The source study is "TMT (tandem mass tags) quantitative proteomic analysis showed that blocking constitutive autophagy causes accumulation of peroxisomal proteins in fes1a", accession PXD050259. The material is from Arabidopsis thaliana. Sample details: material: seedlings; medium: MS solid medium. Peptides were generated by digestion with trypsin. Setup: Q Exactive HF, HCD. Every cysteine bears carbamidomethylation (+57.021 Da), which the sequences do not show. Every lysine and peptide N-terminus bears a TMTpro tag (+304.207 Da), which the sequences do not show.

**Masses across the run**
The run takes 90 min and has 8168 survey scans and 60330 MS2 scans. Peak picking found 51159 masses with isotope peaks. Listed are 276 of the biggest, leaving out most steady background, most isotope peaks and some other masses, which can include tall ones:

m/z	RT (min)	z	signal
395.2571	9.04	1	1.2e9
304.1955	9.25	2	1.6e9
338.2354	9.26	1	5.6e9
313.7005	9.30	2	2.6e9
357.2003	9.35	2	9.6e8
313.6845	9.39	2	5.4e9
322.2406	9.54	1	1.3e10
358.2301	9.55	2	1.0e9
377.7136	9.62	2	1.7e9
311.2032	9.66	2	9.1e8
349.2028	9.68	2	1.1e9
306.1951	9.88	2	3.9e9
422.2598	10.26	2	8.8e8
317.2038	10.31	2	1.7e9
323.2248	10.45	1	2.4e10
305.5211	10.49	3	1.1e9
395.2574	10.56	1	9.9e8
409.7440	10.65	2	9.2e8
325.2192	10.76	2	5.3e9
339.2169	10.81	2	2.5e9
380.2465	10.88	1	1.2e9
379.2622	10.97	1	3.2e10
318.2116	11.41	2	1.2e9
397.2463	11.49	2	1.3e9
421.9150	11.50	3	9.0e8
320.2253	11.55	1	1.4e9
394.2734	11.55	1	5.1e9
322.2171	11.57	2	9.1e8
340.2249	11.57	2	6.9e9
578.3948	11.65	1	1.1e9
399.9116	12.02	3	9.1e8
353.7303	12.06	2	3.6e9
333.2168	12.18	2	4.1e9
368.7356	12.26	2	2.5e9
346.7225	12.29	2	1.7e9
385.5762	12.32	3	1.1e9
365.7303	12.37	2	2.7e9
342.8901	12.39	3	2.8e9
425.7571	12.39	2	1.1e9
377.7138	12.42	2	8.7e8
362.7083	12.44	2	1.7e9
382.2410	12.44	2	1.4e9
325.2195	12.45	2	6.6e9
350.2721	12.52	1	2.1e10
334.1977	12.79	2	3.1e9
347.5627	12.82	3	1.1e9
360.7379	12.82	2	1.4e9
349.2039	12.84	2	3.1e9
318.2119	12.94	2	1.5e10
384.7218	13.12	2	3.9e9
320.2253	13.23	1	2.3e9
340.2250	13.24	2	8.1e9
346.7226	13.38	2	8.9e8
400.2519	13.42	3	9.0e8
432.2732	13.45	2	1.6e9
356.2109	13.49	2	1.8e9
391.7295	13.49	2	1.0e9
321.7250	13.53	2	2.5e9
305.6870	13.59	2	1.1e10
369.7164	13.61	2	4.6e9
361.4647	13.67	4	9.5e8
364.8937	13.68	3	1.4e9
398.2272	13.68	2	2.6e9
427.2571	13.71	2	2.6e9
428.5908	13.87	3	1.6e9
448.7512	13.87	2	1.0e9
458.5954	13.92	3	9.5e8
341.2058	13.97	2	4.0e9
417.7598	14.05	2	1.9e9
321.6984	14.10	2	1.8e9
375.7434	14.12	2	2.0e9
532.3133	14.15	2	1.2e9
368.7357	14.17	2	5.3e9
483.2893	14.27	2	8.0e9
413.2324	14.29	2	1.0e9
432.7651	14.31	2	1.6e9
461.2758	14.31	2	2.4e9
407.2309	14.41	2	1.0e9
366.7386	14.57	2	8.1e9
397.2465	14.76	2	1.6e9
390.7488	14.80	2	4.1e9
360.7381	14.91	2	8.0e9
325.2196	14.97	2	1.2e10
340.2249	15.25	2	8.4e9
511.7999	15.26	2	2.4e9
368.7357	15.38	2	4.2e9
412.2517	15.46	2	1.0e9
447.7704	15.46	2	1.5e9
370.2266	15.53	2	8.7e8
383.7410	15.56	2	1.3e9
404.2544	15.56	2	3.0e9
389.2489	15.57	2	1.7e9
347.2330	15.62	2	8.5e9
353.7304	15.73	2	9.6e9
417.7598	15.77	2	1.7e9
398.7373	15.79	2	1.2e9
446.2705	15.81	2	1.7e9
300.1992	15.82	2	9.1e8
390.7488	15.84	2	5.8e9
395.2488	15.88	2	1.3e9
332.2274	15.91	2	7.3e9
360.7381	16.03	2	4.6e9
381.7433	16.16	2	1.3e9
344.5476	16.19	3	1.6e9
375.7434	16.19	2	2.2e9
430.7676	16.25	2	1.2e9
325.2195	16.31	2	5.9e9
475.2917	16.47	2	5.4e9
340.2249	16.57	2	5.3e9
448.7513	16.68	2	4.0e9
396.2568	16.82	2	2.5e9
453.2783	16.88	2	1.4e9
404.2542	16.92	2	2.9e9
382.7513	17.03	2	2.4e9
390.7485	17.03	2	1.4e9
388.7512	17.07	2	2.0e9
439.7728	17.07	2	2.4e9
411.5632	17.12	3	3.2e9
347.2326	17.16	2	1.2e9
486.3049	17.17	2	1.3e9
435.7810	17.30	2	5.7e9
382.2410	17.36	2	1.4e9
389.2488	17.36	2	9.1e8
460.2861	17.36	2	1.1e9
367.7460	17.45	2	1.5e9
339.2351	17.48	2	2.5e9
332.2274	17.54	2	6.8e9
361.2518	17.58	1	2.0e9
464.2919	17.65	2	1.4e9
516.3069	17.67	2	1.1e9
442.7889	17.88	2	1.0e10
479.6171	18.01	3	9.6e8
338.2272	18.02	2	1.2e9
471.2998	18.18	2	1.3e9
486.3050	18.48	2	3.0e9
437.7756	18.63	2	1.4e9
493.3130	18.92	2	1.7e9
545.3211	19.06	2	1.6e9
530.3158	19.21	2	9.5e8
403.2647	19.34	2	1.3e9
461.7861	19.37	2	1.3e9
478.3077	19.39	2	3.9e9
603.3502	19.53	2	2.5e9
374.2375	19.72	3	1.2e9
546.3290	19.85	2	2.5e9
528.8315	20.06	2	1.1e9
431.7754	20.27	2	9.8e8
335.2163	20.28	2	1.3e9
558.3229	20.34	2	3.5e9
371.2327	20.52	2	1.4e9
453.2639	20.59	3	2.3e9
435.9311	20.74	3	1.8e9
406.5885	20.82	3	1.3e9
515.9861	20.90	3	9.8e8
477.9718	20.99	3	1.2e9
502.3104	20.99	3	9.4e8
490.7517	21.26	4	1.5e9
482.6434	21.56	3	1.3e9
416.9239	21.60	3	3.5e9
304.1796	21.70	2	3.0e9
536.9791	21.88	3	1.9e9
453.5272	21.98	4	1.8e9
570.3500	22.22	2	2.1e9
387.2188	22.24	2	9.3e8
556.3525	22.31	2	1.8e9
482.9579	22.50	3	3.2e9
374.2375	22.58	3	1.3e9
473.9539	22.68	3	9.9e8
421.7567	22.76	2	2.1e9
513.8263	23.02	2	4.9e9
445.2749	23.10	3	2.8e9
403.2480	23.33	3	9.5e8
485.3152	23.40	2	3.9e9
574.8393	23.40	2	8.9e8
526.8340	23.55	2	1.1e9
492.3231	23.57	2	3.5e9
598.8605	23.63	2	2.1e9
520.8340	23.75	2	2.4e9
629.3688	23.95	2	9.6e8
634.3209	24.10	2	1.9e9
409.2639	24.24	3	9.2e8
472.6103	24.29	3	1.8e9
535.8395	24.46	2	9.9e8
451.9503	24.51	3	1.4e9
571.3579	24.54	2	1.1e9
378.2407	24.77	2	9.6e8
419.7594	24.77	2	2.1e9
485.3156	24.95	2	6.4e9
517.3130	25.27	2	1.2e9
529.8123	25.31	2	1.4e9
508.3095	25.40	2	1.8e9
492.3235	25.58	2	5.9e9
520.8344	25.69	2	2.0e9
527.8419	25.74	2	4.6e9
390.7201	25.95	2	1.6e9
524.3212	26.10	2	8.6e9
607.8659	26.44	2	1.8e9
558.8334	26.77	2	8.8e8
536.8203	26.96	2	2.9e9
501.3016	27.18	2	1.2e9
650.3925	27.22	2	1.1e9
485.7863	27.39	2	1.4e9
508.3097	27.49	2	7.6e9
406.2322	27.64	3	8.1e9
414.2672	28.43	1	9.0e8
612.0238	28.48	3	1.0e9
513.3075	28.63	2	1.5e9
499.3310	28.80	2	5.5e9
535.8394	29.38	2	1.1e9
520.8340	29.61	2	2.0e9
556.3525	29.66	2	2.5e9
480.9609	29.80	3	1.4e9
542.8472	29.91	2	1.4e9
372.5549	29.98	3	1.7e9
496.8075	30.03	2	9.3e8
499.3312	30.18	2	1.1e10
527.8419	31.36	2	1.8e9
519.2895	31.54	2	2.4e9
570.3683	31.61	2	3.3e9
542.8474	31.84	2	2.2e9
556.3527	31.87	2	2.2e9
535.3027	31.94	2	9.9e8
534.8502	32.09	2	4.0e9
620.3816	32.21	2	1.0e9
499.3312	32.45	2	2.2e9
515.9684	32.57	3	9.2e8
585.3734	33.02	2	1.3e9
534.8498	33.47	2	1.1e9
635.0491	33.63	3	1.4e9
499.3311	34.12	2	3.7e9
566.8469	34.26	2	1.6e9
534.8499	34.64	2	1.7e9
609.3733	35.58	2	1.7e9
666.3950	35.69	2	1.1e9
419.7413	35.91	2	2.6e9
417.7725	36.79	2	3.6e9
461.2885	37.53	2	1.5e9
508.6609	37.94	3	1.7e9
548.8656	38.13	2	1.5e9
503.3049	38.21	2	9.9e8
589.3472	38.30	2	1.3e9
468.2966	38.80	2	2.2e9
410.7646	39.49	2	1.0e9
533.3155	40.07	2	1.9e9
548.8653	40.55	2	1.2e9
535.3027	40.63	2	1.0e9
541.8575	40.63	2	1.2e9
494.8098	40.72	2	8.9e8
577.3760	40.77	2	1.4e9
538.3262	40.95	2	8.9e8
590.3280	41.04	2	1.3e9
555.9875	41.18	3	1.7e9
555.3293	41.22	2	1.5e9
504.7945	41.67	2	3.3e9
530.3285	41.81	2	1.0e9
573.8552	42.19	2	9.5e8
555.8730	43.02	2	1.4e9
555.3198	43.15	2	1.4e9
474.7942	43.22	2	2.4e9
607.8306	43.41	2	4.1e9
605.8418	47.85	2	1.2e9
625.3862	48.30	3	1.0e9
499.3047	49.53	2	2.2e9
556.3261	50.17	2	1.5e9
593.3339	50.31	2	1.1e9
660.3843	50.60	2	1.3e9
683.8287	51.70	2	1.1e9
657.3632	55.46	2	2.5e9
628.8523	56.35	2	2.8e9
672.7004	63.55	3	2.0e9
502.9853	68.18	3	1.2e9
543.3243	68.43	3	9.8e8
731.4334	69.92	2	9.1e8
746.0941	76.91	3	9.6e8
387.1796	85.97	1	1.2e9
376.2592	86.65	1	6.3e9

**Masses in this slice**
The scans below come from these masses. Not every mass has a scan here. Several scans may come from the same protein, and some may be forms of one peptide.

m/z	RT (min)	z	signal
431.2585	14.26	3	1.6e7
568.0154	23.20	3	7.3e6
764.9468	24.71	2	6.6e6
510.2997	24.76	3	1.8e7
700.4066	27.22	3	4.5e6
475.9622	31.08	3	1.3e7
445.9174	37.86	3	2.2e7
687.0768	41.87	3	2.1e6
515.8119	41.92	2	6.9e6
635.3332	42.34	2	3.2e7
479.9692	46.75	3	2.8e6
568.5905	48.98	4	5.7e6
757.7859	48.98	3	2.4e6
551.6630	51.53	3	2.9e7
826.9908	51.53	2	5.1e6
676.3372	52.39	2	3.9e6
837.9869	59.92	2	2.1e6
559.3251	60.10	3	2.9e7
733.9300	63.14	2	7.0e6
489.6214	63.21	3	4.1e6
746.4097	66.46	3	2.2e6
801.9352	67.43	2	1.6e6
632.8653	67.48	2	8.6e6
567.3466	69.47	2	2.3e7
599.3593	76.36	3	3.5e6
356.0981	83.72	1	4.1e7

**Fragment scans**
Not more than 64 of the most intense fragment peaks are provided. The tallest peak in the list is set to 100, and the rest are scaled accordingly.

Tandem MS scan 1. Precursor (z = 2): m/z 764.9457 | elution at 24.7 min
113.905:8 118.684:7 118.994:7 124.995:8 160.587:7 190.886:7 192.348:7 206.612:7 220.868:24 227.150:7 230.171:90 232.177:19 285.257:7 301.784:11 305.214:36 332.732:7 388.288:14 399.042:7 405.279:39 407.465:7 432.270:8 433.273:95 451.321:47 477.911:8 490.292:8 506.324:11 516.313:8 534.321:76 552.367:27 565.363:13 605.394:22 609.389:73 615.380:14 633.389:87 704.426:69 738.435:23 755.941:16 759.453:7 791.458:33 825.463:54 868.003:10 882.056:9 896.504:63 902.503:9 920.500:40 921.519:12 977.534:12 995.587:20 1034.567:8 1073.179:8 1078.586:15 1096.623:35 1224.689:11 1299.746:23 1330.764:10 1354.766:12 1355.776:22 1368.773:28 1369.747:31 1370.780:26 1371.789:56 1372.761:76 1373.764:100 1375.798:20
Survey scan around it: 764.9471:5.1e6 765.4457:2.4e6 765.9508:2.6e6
Best match: QTVASEGTK [99%]
Protein: Mitochondrial carnitine/acylcarnitine carrier-like protein (BOU, Q93XM7)
Marked peaks: 305.214 -> cleaved tag, 405.279 -> a1, 433.273 -> b1, 451.321 -> y1, 506.324 -> a2, 516.313 -> b2-H2O, 534.321 -> b2, 552.367 -> y2, 605.394 -> a3, 609.389 -> y3, 615.380 -> b3-H2O, 633.389 -> b3, 704.426 -> b4, 738.435 -> y4, 755.941 -> p-H2O++, 791.458 -> b5, 825.463 -> y5, 896.504 -> y6, 902.503 -> b6-H2O, 920.500 -> b6, 977.534 -> b7, 1096.623 -> y8

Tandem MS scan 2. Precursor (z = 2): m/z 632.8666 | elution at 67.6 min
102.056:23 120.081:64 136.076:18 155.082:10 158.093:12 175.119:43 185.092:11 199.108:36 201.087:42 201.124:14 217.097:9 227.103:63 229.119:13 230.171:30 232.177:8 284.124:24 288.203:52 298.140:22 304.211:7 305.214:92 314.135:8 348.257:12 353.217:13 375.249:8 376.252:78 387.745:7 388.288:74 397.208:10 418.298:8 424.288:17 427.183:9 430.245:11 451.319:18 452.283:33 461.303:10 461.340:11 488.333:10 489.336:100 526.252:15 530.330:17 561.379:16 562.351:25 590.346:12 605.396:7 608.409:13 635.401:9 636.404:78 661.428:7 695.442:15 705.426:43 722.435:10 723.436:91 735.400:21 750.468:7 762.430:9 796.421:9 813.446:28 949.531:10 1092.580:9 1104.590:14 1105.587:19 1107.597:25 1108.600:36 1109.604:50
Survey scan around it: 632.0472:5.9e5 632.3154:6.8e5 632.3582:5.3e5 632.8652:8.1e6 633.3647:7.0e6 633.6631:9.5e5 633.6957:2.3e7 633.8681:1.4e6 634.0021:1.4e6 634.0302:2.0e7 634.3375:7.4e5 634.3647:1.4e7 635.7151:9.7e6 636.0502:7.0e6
Best match: FPGEIELR [95%]
Protein: SelT-like protein (At3g47300, Q9STZ2)
Marked peaks: 102.056 -> Imm-E, 120.081 -> Imm-F, 158.093 -> y1-NH3, 175.119 -> y1, 288.203 -> y2, 305.214 -> cleaved tag, 424.288 -> a1, 452.283 -> b1, 530.330 -> y4, 735.400 -> b4, 796.421 -> y7-NH3, 813.446 -> y7

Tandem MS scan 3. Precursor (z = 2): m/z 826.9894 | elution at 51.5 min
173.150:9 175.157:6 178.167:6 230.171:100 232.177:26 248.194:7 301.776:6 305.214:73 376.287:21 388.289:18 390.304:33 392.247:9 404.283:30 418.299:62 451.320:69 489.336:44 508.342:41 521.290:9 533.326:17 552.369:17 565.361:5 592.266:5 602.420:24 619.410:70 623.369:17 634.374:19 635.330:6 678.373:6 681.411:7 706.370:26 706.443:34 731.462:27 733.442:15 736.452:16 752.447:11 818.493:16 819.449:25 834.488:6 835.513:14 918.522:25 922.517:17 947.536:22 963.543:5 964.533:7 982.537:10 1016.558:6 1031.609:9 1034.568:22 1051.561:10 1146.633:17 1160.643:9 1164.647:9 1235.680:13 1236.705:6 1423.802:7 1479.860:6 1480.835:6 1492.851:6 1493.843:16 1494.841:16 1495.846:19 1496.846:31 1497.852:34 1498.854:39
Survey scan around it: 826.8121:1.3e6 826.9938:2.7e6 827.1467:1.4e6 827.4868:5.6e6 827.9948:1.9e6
Best match: IALESESPAK [99%]
Protein: Uncharacterized protein At3g61260 (At3g61260, Q9M2D8)
Marked peaks: 305.214 -> cleaved tag, 390.304 -> a1, 418.299 -> b1, 451.320 -> y1, 489.336 -> b2, 602.420 -> b3, 619.410 -> y3, 706.443 -> y4, 731.462 -> b4, 818.493 -> b5, 922.517 -> y6, 947.536 -> b6, 1016.558 -> b7-H2O, 1034.568 -> b7, 1051.561 -> y7, 1146.633 -> y8-H2O, 1164.647 -> y8, 1235.680 -> y9

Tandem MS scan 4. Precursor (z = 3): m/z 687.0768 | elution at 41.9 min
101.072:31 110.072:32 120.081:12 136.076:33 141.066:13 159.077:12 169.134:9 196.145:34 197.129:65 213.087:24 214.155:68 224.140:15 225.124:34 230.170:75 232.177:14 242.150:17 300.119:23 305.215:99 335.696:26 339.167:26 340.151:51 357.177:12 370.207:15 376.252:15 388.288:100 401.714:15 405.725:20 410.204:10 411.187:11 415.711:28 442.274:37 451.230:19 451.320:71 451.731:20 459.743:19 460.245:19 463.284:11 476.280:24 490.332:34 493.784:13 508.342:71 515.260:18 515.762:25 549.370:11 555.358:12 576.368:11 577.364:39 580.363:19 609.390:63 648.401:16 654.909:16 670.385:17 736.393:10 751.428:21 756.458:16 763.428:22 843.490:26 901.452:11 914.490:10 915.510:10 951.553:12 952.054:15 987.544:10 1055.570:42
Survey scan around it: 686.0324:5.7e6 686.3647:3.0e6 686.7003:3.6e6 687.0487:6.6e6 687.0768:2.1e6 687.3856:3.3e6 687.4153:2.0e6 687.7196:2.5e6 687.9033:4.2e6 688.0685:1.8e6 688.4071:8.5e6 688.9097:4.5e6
Best match: ASIVEQKDEK [45%]; else other [55%]
Protein: tRNA (carboxymethyluridine(34)-5-O)-methyltransferase (TRM9, Q94A09), if the peptide is right
Marked peaks: 101.072 -> Imm-Q, 305.215 -> cleaved tag, 376.252 -> b1, 451.320 -> y1, 463.284 -> b2, 576.368 -> b3, 580.363 -> y2, 915.510 -> b6-NH3
Probably mixed in: HIDCAQIYGNEK (3+), giving 555.358 -> b2, 670.385 -> b3, 751.428 -> y4, 901.452 -> b5, 914.490 -> y5

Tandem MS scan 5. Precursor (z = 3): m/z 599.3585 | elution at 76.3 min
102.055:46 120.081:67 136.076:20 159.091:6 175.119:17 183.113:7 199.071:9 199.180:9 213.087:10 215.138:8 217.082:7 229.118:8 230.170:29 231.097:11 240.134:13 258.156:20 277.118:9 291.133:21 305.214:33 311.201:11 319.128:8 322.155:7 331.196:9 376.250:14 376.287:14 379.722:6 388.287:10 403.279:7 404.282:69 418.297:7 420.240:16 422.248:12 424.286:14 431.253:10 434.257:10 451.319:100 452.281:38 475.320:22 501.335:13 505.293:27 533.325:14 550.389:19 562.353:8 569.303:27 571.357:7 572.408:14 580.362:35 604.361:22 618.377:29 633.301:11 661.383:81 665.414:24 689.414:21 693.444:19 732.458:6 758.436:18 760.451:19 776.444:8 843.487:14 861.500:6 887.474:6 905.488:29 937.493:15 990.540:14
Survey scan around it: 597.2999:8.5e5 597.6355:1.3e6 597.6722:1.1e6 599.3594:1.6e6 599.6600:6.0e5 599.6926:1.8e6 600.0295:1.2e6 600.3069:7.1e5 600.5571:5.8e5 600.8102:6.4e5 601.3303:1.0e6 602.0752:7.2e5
Best match: AVEGVTELLEK [99%]
Protein: Man1-Src1p-carboxy-terminal domain protein (At5g46560, F4KHI7)
Marked peaks: 102.055 -> Imm-E, 305.214 -> cleaved tag, 376.250 -> b1, 451.319 -> y1, 475.320 -> b2, 562.353 -> y2-H2O, 580.362 -> y2, 604.361 -> b3, 661.383 -> b4, 693.444 -> y3, 732.458 -> a5, 760.451 -> b5, 843.487 -> b6-H2O, 861.500 -> b6, 990.540 -> b7

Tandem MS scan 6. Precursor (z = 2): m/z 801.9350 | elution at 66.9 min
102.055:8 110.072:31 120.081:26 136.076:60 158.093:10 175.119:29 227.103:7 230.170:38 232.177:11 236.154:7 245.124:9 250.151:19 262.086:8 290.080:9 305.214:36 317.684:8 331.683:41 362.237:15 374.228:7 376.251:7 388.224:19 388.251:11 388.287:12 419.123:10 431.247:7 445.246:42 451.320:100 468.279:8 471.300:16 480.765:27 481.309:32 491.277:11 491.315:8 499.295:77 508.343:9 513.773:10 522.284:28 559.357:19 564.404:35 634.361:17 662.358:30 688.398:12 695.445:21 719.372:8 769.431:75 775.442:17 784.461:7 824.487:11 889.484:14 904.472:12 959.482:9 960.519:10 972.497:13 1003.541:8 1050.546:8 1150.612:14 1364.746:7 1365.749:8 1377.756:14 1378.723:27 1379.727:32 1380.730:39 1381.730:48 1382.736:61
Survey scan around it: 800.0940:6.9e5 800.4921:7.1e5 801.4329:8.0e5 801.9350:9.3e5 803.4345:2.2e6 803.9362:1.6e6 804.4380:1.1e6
Best match: no peptide assigned

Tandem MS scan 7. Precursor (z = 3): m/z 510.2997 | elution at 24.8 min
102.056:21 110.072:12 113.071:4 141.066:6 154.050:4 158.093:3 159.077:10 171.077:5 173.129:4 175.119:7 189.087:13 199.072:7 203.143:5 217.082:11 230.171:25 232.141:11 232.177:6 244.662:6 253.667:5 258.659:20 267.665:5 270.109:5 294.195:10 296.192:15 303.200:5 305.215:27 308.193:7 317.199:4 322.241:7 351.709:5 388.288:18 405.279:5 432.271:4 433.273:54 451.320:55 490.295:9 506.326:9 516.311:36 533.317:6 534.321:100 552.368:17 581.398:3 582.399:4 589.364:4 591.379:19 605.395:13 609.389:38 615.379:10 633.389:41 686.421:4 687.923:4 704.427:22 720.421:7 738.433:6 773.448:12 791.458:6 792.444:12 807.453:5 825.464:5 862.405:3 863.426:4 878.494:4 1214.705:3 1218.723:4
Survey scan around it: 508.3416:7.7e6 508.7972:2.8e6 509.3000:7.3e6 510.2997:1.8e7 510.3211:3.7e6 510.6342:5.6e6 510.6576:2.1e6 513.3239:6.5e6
Same neutral mass as scan 1, in a different charge state and at about the same time. Shared peaks include scan 1's b3, b4, b5, y1, y2, y3, y4 and y5.
Best match: QTVASEGTK [99%]
Protein: Mitochondrial carnitine/acylcarnitine carrier-like protein (BOU, Q93XM7)
Marked peaks: 102.056 -> Imm-E, 141.066 -> internal AS-H2O, 159.077 -> internal AS, 189.087 -> internal SE-CO, 199.072 -> internal SE-H2O, 217.082 -> internal SE, 296.192 -> y3-H2O++, 305.215 -> cleaved tag, 405.279 -> a1, 433.273 -> b1, 451.320 -> y1, 506.326 -> a2, 516.311 -> b2-H2O, 534.321 -> b2, 552.368 -> y2, 591.379 -> y3-H2O, 605.395 -> a3, 609.389 -> y3, 615.379 -> b3-H2O, 633.389 -> b3, 686.421 -> b4-H2O, 704.427 -> b4, 720.421 -> y4-H2O, 738.433 -> y4, 773.448 -> b5-H2O, 791.458 -> b5, 807.453 -> y5-H2O, 825.464 -> y5, 878.494 -> y6-H2O

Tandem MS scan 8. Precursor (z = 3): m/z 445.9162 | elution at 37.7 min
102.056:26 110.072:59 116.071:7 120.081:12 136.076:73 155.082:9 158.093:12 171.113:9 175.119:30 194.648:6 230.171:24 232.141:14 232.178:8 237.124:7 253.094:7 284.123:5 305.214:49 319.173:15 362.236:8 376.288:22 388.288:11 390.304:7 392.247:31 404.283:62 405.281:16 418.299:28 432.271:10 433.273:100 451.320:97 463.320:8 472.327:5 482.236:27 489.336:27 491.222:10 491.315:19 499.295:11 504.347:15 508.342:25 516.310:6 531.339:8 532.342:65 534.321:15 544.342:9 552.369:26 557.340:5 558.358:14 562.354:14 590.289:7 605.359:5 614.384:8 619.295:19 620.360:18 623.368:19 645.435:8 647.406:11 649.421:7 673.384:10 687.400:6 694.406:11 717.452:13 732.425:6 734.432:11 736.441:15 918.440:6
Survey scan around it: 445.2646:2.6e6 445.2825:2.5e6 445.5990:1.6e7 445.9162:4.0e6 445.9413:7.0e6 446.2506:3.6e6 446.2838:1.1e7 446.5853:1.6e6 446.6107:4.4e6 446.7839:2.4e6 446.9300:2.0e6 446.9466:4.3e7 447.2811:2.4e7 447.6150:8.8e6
Best match: LAIDHYGSR [99%]
Protein: T20H2.2 protein (T20H2.2, Q9LNU5)
Marked peaks: 110.072 -> Imm-H, 136.076 -> Imm-Y, 158.093 -> y1-NH3, 175.119 -> y1, 305.214 -> cleaved tag, 319.173 -> y3, 390.304 -> a1, 418.299 -> b1, 482.236 -> y4, 489.336 -> b2, 619.295 -> y5, 717.452 -> b4, 918.440 -> y8

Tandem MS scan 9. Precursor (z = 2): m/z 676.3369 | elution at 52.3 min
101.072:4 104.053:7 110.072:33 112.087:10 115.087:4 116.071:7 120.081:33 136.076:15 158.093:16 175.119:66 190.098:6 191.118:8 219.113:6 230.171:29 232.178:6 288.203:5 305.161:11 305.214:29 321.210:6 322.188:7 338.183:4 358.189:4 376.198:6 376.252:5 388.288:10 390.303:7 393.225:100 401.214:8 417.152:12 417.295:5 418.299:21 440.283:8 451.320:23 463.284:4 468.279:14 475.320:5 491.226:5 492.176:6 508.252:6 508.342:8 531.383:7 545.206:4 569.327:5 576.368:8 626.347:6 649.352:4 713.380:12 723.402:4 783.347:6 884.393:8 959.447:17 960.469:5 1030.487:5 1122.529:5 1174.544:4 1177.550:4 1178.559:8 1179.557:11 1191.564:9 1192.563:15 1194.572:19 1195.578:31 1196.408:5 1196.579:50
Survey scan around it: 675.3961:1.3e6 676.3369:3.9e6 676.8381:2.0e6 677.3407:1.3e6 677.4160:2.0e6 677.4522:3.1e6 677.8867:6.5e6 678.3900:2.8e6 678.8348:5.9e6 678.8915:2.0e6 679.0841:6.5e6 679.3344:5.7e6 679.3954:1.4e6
Best match: YTGSMDAFR [99%]
Protein: Mitochondrial carnitine/acylcarnitine carrier-like protein (BOU, Q93XM7)
Marked peaks: 104.053 -> Imm-M, 112.087 -> Imm-R-NH3, 120.081 -> Imm-F, 136.076 -> Imm-Y, 158.093 -> y1-NH3, 175.119 -> y1, 191.118 -> internal AF-CO, 219.113 -> internal AF, 305.161 -> y2-NH3, 305.214 -> cleaved tag, 322.188 -> y2, 376.198 -> y3-NH3, 393.225 -> y3, 440.283 -> a1, 468.279 -> b1, 491.226 -> y4-NH3, 508.252 -> y4, 569.327 -> b2, 626.347 -> b3, 713.380 -> b4, 783.347 -> y7, 884.393 -> y8, 959.447 -> b6, 1030.487 -> b7, 1177.550 -> b8

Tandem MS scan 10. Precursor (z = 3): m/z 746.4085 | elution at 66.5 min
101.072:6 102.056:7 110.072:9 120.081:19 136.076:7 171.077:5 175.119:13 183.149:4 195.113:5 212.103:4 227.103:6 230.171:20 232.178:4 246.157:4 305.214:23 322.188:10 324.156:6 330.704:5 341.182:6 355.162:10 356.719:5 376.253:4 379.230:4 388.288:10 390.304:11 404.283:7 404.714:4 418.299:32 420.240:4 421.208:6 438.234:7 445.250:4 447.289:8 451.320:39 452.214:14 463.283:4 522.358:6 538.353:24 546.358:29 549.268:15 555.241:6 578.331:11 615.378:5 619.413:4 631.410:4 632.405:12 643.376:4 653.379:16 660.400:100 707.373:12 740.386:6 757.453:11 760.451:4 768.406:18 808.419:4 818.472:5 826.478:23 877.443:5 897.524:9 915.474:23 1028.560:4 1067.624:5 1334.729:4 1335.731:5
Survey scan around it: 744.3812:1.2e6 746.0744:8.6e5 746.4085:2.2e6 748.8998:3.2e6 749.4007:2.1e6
Best match: IQNPPPEQIFDDSK via the M+1 peak [99%]
Protein: Uncharacterized protein At3g61260 (At3g61260, Q9M2D8)
Marked peaks: 101.072 -> Imm-Q, 102.056 -> Imm-E, 120.081 -> Imm-F, 195.113 -> internal PP, 212.103 -> internal NP, 227.103 -> internal PE, 305.214 -> cleaved tag, 324.156 -> internal PPE, 355.162 -> internal PEQ, 390.304 -> a1, 418.299 -> b1, 421.208 -> internal PPPE, 451.320 -> y1, 452.214 -> internal PPEQ, 538.353 -> y2, 546.358 -> b2, 549.268 -> internal PPPEQ, 632.405 -> a3, 643.376 -> b3-NH3, 653.379 -> y3, 660.400 -> b3, 740.386 -> y10++, 757.453 -> b4, 768.406 -> y4, 915.474 -> y5, 1028.560 -> y6

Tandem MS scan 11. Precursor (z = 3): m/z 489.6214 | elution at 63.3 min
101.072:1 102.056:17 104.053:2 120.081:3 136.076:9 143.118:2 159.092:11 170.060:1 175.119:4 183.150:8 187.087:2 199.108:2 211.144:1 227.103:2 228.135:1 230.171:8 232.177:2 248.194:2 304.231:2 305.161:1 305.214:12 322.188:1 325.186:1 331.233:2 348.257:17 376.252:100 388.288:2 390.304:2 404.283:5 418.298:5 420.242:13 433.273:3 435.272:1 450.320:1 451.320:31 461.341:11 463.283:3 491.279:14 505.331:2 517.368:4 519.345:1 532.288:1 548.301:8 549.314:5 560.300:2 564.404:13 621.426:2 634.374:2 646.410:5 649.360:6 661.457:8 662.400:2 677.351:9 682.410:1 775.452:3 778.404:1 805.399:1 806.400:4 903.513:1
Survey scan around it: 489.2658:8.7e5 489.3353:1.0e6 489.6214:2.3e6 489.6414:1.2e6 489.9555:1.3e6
Best match: DAWEPLK [99%]
Protein: T20H2.2 protein (T20H2.2, Q9LNU5)
Marked peaks: 102.056 -> Imm-E, 159.092 -> Imm-W, 305.214 -> cleaved tag, 331.233 -> y3++, 420.242 -> b1, 451.320 -> y1, 463.283 -> a2, 491.279 -> b2, 564.404 -> y2, 649.360 -> a3, 661.457 -> y3, 778.404 -> a4, 806.400 -> b4
Probably mixed in: AGDEQLNLFR (3+), giving 175.119 -> y1, 322.188 -> y2, 433.273 -> b2, 435.272 -> y3, 548.301 -> b3, 549.314 -> y4, 662.400 -> y5, 805.399 -> b5

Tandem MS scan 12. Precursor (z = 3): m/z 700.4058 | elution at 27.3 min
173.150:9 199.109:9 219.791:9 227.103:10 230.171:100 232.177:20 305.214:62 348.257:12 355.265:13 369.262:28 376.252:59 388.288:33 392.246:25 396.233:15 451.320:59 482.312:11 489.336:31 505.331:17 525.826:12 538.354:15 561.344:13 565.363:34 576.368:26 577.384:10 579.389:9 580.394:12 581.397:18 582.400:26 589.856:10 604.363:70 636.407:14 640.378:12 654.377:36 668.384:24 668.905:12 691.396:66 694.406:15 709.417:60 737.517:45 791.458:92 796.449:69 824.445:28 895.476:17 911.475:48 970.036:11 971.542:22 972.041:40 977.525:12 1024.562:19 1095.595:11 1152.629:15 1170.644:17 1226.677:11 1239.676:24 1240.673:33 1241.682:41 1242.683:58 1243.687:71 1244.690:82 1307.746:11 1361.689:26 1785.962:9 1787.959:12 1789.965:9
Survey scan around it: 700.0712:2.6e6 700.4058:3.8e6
Best match: KPESAGEPENK via the M+1 peak [90%]
Marked peaks: 305.214 -> cleaved tag, 369.262 -> b1++, 396.233 -> y4++, 451.320 -> y1, 482.312 -> b3++, 525.826 -> b4++, 561.344 -> b5++, 565.363 -> y2, 589.856 -> b6++, 654.377 -> b7++, 694.406 -> y3, 737.517 -> b1, 791.458 -> y4, 824.445 -> b10++, 977.525 -> y6, 1307.746 -> b7, 1361.689 -> y10

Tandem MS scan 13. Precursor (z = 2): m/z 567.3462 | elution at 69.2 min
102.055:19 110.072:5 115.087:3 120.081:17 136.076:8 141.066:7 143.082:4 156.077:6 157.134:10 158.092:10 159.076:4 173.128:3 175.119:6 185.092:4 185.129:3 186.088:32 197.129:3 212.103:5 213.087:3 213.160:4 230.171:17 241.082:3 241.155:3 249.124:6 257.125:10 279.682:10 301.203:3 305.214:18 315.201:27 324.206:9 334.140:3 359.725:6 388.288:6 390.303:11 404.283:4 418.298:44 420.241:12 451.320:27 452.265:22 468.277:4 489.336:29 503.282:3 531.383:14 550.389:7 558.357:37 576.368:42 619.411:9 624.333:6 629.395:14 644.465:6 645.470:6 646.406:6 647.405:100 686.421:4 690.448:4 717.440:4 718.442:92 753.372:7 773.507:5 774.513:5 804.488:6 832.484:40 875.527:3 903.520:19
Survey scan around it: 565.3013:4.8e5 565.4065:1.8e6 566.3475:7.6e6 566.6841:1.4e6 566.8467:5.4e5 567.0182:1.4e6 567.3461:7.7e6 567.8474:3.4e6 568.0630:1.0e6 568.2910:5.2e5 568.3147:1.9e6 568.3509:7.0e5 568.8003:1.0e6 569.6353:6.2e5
Best match: IASAANAIV [98%]
Protein: Large ribosomal subunit protein uL14x/uL14z/uL14y (RPL23A, P49690)
Marked peaks: 115.087 -> internal AA-CO, 141.066 -> internal AS-H2O, 143.082 -> internal AA, 157.134 -> internal AI-CO, 158.092 -> internal AN-CO, 159.076 -> internal AS, 185.129 -> internal AI, 186.088 -> internal AN, 213.160 -> y2-H2O, 257.125 -> internal AAN, 305.214 -> cleaved tag, 390.303 -> a1, 418.298 -> b1, 489.336 -> b2, 558.357 -> b3-H2O, 576.368 -> b3, 619.411 -> a4, 629.395 -> b4-H2O, 647.405 -> b4, 690.448 -> a5, 718.442 -> b5, 804.488 -> a6, 832.484 -> b6, 875.527 -> a7, 903.520 -> b7

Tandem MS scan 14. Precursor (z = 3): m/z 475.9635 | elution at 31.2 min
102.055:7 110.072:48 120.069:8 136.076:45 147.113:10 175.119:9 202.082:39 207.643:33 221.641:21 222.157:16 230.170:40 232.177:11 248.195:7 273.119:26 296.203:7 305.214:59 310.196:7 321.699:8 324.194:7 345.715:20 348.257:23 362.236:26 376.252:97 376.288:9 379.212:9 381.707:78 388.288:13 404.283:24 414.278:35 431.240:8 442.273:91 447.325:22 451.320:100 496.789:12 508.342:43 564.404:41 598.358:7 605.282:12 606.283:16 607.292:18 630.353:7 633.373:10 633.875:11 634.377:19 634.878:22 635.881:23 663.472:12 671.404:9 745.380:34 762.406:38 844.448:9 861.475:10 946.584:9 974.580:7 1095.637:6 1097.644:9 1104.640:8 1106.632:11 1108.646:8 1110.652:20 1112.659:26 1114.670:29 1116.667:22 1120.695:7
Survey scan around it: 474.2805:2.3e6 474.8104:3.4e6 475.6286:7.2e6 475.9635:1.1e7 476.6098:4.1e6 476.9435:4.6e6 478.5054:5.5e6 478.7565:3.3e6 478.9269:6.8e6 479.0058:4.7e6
Best match: RGEDVLK via the M+1 peak [90%]
Protein: Uncharacterized protein At3g61260 (At3g61260, Q9M2D8)
Marked peaks: 102.055 -> Imm-E, 305.214 -> cleaved tag, 324.194 -> b3++, 381.707 -> b4++, 431.240 -> b5++, 451.320 -> y1, 564.404 -> y2, 630.353 -> b3-NH3, 663.472 -> y3, 745.380 -> b4-NH3, 762.406 -> b4, 844.448 -> b5-NH3, 861.475 -> b5

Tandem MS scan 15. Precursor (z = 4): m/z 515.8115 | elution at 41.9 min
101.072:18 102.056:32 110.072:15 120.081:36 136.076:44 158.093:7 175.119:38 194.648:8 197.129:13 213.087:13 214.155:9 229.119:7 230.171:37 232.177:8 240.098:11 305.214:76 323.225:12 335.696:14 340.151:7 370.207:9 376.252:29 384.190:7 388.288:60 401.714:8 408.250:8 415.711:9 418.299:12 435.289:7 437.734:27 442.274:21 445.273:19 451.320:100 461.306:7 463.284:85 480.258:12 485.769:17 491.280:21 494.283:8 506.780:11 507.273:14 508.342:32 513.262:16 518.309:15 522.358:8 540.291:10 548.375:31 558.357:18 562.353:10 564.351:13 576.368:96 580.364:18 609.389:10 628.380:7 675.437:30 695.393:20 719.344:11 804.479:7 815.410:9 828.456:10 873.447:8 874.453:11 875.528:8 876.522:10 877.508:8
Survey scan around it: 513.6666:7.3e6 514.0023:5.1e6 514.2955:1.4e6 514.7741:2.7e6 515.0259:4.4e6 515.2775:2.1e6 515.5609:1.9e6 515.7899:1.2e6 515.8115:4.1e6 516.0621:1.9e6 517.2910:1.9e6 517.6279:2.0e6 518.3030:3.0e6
Best match: ASIVEQKDEK via the M+1 peak [99%]
Protein: tRNA (carboxymethyluridine(34)-5-O)-methyltransferase (TRM9, Q94A09)
Marked peaks: 101.072 -> Imm-Q, 102.056 -> Imm-E, 305.214 -> cleaved tag, 376.252 -> b1, 435.289 -> a2, 445.273 -> b2-H2O, 451.320 -> y1, 463.284 -> b2, 548.375 -> a3, 558.357 -> b3-H2O, 562.353 -> y2-H2O, 564.351 -> y4++, 576.368 -> b3, 580.364 -> y2, 628.380 -> y5++, 675.437 -> b4, 695.393 -> y3, 804.479 -> b5

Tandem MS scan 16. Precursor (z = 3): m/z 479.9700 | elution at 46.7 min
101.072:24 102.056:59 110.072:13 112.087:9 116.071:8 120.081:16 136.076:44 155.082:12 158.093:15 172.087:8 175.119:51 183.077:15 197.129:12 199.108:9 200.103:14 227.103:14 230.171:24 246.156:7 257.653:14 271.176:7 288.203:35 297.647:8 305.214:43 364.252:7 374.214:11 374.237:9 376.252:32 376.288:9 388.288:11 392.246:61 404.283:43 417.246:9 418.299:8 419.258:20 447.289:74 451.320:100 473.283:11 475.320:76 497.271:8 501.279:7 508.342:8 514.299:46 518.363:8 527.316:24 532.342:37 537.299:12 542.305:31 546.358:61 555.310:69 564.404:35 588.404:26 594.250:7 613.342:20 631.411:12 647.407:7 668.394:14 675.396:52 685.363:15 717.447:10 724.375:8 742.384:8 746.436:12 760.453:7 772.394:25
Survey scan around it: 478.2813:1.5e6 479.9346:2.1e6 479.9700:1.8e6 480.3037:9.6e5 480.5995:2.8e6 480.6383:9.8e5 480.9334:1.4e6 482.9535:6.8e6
Best match: AAVEAQLK [99%]
Protein: Uncharacterized protein At3g61260 (At3g61260, Q9M2D8)
Marked peaks: 101.072 -> Imm-Q, 102.056 -> Imm-E, 305.214 -> cleaved tag, 376.252 -> b1, 447.289 -> b2, 451.320 -> y1, 518.363 -> a3, 546.358 -> b3, 564.404 -> y2, 647.407 -> a4, 675.396 -> b4, 746.436 -> b5

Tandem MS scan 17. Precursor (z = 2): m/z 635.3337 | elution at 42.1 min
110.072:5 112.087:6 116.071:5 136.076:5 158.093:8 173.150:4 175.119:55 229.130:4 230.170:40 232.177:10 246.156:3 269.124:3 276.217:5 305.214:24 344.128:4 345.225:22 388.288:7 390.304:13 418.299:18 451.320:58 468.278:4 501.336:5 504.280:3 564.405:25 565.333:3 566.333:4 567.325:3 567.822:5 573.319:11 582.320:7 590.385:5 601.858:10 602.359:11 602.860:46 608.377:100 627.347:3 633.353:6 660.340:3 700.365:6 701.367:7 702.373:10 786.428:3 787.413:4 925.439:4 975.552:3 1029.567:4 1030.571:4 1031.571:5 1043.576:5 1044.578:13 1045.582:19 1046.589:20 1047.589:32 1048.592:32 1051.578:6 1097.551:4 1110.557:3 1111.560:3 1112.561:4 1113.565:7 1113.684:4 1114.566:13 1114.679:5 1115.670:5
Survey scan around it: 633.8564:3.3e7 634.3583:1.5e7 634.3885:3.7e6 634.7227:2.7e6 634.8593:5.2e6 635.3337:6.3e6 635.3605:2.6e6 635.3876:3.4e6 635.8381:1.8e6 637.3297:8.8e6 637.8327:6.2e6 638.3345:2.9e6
Best match: YGGPMDVAR [90%]
Protein: Mitochondrial carnitine/acylcarnitine carrier-like protein (BOU, Q93XM7)
Marked peaks: 112.087 -> Imm-R-NH3, 136.076 -> Imm-Y, 158.093 -> y1-NH3, 175.119 -> y1, 229.130 -> y2-NH3, 246.156 -> y2, 305.214 -> cleaved tag, 345.225 -> y3, 468.278 -> b1, 582.320 -> b3, 925.439 -> b6

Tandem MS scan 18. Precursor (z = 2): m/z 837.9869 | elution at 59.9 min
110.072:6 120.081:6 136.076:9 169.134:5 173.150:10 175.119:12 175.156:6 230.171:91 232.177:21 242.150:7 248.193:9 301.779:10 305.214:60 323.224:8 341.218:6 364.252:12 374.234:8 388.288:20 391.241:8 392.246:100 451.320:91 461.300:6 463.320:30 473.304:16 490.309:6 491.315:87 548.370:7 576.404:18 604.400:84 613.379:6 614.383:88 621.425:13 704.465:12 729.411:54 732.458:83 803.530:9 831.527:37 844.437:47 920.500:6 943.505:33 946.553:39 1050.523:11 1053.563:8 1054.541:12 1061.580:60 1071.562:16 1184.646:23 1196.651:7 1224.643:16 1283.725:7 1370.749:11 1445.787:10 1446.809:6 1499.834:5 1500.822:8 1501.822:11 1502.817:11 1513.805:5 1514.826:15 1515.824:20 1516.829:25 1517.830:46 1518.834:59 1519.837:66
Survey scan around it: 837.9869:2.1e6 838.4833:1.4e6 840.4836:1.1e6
Best match: SVLQVDDYK [90%]
Protein: Mitochondrial carnitine/acylcarnitine carrier-like protein (BOU, Q93XM7)
Marked peaks: 136.076 -> Imm-Y, 242.150 -> internal LQ, 305.214 -> cleaved tag, 341.218 -> internal VLQ, 364.252 -> a1, 392.246 -> b1, 451.320 -> y1, 463.320 -> a2, 473.304 -> b2-H2O, 491.315 -> b2, 576.404 -> a3, 604.400 -> b3, 614.383 -> y2, 704.465 -> a4, 729.411 -> y3, 732.458 -> b4, 803.530 -> a5, 831.527 -> b5, 844.437 -> y4, 943.505 -> y5, 946.553 -> b6, 1053.563 -> y6-H2O, 1054.541 -> y6-NH3, 1061.580 -> b7, 1071.562 -> y6, 1184.646 -> y7, 1196.651 -> a8, 1224.643 -> b8, 1283.725 -> y8

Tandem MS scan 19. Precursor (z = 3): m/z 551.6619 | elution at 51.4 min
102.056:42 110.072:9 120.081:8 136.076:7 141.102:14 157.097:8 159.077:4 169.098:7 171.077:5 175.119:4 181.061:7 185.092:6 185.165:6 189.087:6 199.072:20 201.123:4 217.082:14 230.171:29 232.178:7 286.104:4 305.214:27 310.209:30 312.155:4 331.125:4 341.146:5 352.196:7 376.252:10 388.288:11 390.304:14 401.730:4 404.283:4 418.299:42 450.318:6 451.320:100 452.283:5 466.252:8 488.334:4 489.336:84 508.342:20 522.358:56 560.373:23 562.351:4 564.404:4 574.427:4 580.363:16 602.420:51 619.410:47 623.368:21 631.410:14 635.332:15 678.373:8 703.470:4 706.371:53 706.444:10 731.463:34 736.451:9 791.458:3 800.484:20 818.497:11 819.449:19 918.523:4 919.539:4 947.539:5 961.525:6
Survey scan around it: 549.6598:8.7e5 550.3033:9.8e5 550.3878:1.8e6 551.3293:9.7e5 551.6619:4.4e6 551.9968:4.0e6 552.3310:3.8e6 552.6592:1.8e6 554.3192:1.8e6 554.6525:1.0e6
The same neutral mass as scan 3, at another charge and at about the same time. Shared peaks include that scan's b2, b3, b4, b5, b6, y1, y3 and y4.
Best match: IALESESPAK [99%]
Protein: Uncharacterized protein At3g61260 (At3g61260, Q9M2D8)
Marked peaks: 102.056 -> Imm-E, 141.102 -> internal PA-CO, 157.097 -> internal SP-CO, 169.098 -> internal PA, 185.092 -> internal SP, 189.087 -> internal ES-CO, 199.072 -> internal ES-H2O, 217.082 -> internal ES, 305.214 -> cleaved tag, 310.209 -> y3++, 390.304 -> a1, 418.299 -> b1, 451.320 -> y1, 489.336 -> b2, 522.358 -> y2, 574.427 -> a3, 602.420 -> b3, 619.410 -> y3, 703.470 -> a4, 706.444 -> y4, 731.463 -> b4, 800.484 -> b5-H2O, 818.497 -> b5, 919.539 -> a6, 947.539 -> b6

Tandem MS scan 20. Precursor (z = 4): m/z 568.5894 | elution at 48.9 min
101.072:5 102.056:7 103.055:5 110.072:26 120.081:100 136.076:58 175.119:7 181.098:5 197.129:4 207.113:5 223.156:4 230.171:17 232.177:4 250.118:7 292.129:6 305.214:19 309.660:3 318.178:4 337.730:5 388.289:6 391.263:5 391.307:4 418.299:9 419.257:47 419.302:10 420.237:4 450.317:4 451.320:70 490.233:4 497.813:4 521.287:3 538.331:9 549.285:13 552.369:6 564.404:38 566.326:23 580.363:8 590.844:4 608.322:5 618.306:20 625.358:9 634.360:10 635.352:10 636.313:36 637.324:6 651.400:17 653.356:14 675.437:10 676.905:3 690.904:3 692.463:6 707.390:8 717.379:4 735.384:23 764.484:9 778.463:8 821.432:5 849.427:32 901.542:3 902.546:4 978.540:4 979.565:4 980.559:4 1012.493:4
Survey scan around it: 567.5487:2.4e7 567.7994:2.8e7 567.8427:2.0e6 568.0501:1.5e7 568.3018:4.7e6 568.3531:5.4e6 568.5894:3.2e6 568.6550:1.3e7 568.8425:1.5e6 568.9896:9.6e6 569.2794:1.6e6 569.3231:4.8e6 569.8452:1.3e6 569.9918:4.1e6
Best match: EQKGESIIPETK [90%]
Protein: tRNA (carboxymethyluridine(34)-5-O)-methyltransferase (TRM9, Q94A09)
Marked peaks: 101.072 -> Imm-Q, 102.056 -> Imm-E, 305.214 -> cleaved tag, 451.320 -> y1, 497.813 -> b3++, 552.369 -> y2, 590.844 -> b5++, 625.358 -> b6-H2O++, 634.360 -> b6++, 690.904 -> b7++, 778.463 -> y4

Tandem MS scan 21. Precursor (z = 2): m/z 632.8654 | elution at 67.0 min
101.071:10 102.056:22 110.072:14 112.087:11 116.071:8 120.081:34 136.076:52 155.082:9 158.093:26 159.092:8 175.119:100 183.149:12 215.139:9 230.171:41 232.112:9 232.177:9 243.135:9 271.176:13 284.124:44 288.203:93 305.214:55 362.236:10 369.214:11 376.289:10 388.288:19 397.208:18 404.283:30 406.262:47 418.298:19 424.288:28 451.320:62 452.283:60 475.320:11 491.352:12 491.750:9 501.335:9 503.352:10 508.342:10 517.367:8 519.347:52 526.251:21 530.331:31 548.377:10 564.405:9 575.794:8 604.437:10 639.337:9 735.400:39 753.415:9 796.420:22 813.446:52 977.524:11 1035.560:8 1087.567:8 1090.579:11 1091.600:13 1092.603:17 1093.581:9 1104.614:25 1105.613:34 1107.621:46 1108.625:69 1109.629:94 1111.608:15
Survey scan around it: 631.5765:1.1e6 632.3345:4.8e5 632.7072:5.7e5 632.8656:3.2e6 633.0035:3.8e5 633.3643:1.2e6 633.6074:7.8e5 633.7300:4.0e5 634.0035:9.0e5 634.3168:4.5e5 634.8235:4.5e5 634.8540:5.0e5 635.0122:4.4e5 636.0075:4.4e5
Same precursor as scan 2. Shared peaks include that scan's b1, b4, y1, y2, y4 and y7.
Best match: FPGEIELR [95%]
Protein: SelT-like protein (At3g47300, Q9STZ2)
Marked peaks: 102.056 -> Imm-E, 112.087 -> Imm-R-NH3, 120.081 -> Imm-F, 158.093 -> y1-NH3, 175.119 -> y1, 271.176 -> y2-NH3, 284.124 -> internal PGE, 288.203 -> y2, 305.214 -> cleaved tag, 397.208 -> internal PGEI, 424.288 -> a1, 452.283 -> b1, 526.251 -> internal PGEIE, 530.331 -> y4, 639.337 -> internal PGEIEL, 735.400 -> b4, 796.420 -> y7-NH3, 813.446 -> y7, 977.524 -> b6

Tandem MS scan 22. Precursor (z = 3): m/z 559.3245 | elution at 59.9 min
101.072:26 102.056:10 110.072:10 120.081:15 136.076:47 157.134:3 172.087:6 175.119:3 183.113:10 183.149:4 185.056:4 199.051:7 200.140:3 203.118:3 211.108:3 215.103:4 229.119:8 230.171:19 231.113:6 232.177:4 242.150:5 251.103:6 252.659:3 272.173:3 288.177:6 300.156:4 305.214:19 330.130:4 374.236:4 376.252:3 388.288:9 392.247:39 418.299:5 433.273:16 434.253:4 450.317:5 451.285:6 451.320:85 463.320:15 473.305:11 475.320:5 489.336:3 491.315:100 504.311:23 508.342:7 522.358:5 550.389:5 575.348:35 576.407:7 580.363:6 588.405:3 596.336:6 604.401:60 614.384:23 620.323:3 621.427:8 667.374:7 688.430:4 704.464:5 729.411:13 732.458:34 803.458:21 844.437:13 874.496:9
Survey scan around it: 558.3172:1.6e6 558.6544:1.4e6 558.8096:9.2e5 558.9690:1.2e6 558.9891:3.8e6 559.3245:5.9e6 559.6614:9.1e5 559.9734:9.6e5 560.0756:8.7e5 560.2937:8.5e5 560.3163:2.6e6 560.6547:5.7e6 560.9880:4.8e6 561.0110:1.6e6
Best match: SVLQVDDYK via the M+1 peak [99%]
Protein: Mitochondrial carnitine/acylcarnitine carrier-like protein (BOU, Q93XM7)
Marked peaks: 101.072 -> Imm-Q, 136.076 -> Imm-Y, 215.103 -> internal VD, 242.150 -> internal LQ, 305.214 -> cleaved tag, 330.130 -> internal VDD, 392.247 -> b1, 451.320 -> y1, 463.320 -> a2, 473.305 -> b2-H2O, 491.315 -> b2, 576.407 -> a3, 604.401 -> b3, 614.384 -> y2, 704.464 -> a4, 729.411 -> y3, 732.458 -> b4, 844.437 -> y4

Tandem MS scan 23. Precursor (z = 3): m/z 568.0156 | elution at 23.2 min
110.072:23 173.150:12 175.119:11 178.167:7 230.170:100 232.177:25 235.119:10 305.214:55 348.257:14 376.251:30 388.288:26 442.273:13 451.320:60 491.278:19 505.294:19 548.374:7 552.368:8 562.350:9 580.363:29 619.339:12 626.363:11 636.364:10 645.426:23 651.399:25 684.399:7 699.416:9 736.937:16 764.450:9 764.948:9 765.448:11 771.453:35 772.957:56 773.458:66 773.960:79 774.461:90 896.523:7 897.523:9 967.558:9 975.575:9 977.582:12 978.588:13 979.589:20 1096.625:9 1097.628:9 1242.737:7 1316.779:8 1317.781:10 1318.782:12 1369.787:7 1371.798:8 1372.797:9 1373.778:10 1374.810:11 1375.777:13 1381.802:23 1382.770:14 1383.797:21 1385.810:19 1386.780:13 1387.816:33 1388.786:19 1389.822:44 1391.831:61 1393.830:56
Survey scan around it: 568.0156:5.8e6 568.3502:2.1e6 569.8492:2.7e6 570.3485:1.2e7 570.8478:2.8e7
Best match: AENKAEK [90%]
Protein: Uncharacterized protein At3g61260 (At3g61260, Q9M2D8)
Marked peaks: 305.214 -> cleaved tag, 348.257 -> a1, 376.251 -> b1, 451.320 -> y1, 505.294 -> b2, 562.350 -> y2-H2O, 580.363 -> y2, 619.339 -> b3, 626.363 -> b6++, 651.399 -> y3

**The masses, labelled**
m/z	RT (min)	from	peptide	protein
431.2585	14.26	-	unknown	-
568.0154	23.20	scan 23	AENKAEK	At3g61260
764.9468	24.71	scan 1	QTVASEGTK	BOU
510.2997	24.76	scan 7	QTVASEGTK	BOU
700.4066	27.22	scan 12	KPESAGEPENK via the M+1 peak	-
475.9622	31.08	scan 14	RGEDVLK via the M+1 peak	At3g61260
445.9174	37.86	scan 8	LAIDHYGSR	T20H2.2
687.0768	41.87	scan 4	ASIVEQKDEK (only a guess)	TRM9, if the peptide is right
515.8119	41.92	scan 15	ASIVEQKDEK via the M+1 peak	TRM9
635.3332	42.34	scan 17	YGGPMDVAR	BOU
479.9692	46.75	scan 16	AAVEAQLK	At3g61260
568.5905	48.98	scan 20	EQKGESIIPETK	TRM9
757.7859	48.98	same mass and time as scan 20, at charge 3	EQKGESIIPETK	TRM9
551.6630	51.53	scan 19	IALESESPAK	At3g61260
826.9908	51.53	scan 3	IALESESPAK	At3g61260
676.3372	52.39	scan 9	YTGSMDAFR	BOU
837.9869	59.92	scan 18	SVLQVDDYK	BOU
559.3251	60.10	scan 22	SVLQVDDYK via the M+1 peak	BOU
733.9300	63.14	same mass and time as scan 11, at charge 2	DAWEPLK	T20H2.2
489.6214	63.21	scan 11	DAWEPLK	T20H2.2
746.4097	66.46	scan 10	IQNPPPEQIFDDSK via the M+1 peak	At3g61260
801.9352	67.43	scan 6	unknown	-
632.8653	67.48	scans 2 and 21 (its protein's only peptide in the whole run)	FPGEIELR	At3g47300 (rests on one peptide)
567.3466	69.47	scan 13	IASAANAIV	RPL23A
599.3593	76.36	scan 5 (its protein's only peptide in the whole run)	AVEGVTELLEK	Man1-Src1p-carboxy-terminal domain protein (F4KHI7) (rests on one peptide)
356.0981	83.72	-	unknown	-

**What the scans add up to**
- Scans 1, 7, 9, 17, 18 and 22: 4 peptides of Mitochondrial carnitine/acylcarnitine carrier-like protein (BOU, Q93XM7). These scans cover residues 55-63, 153-161, 239-247 and 251-259 of its 300 residues.
- Scans 3, 10, 14, 16, 19 and 23: 5 peptides of Uncharacterized protein At3g61260 (At3g61260, Q9M2D8). These scans cover residues 7-16, 54-67, 118-124, 138-145 and 184-190 of its 212 residues.
- Scans 8 and 11: 2 peptides of T20H2.2 protein (T20H2.2, Q9LNU5). These scans cover residues 58-73 of its 538 residues.
- Scans 15 and 20: 2 peptides of tRNA (carboxymethyluridine(34)-5-O)-methyltransferase (TRM9, Q94A09). These scans cover residues 284-305 of its 404 residues. Scan 4 may belong here too.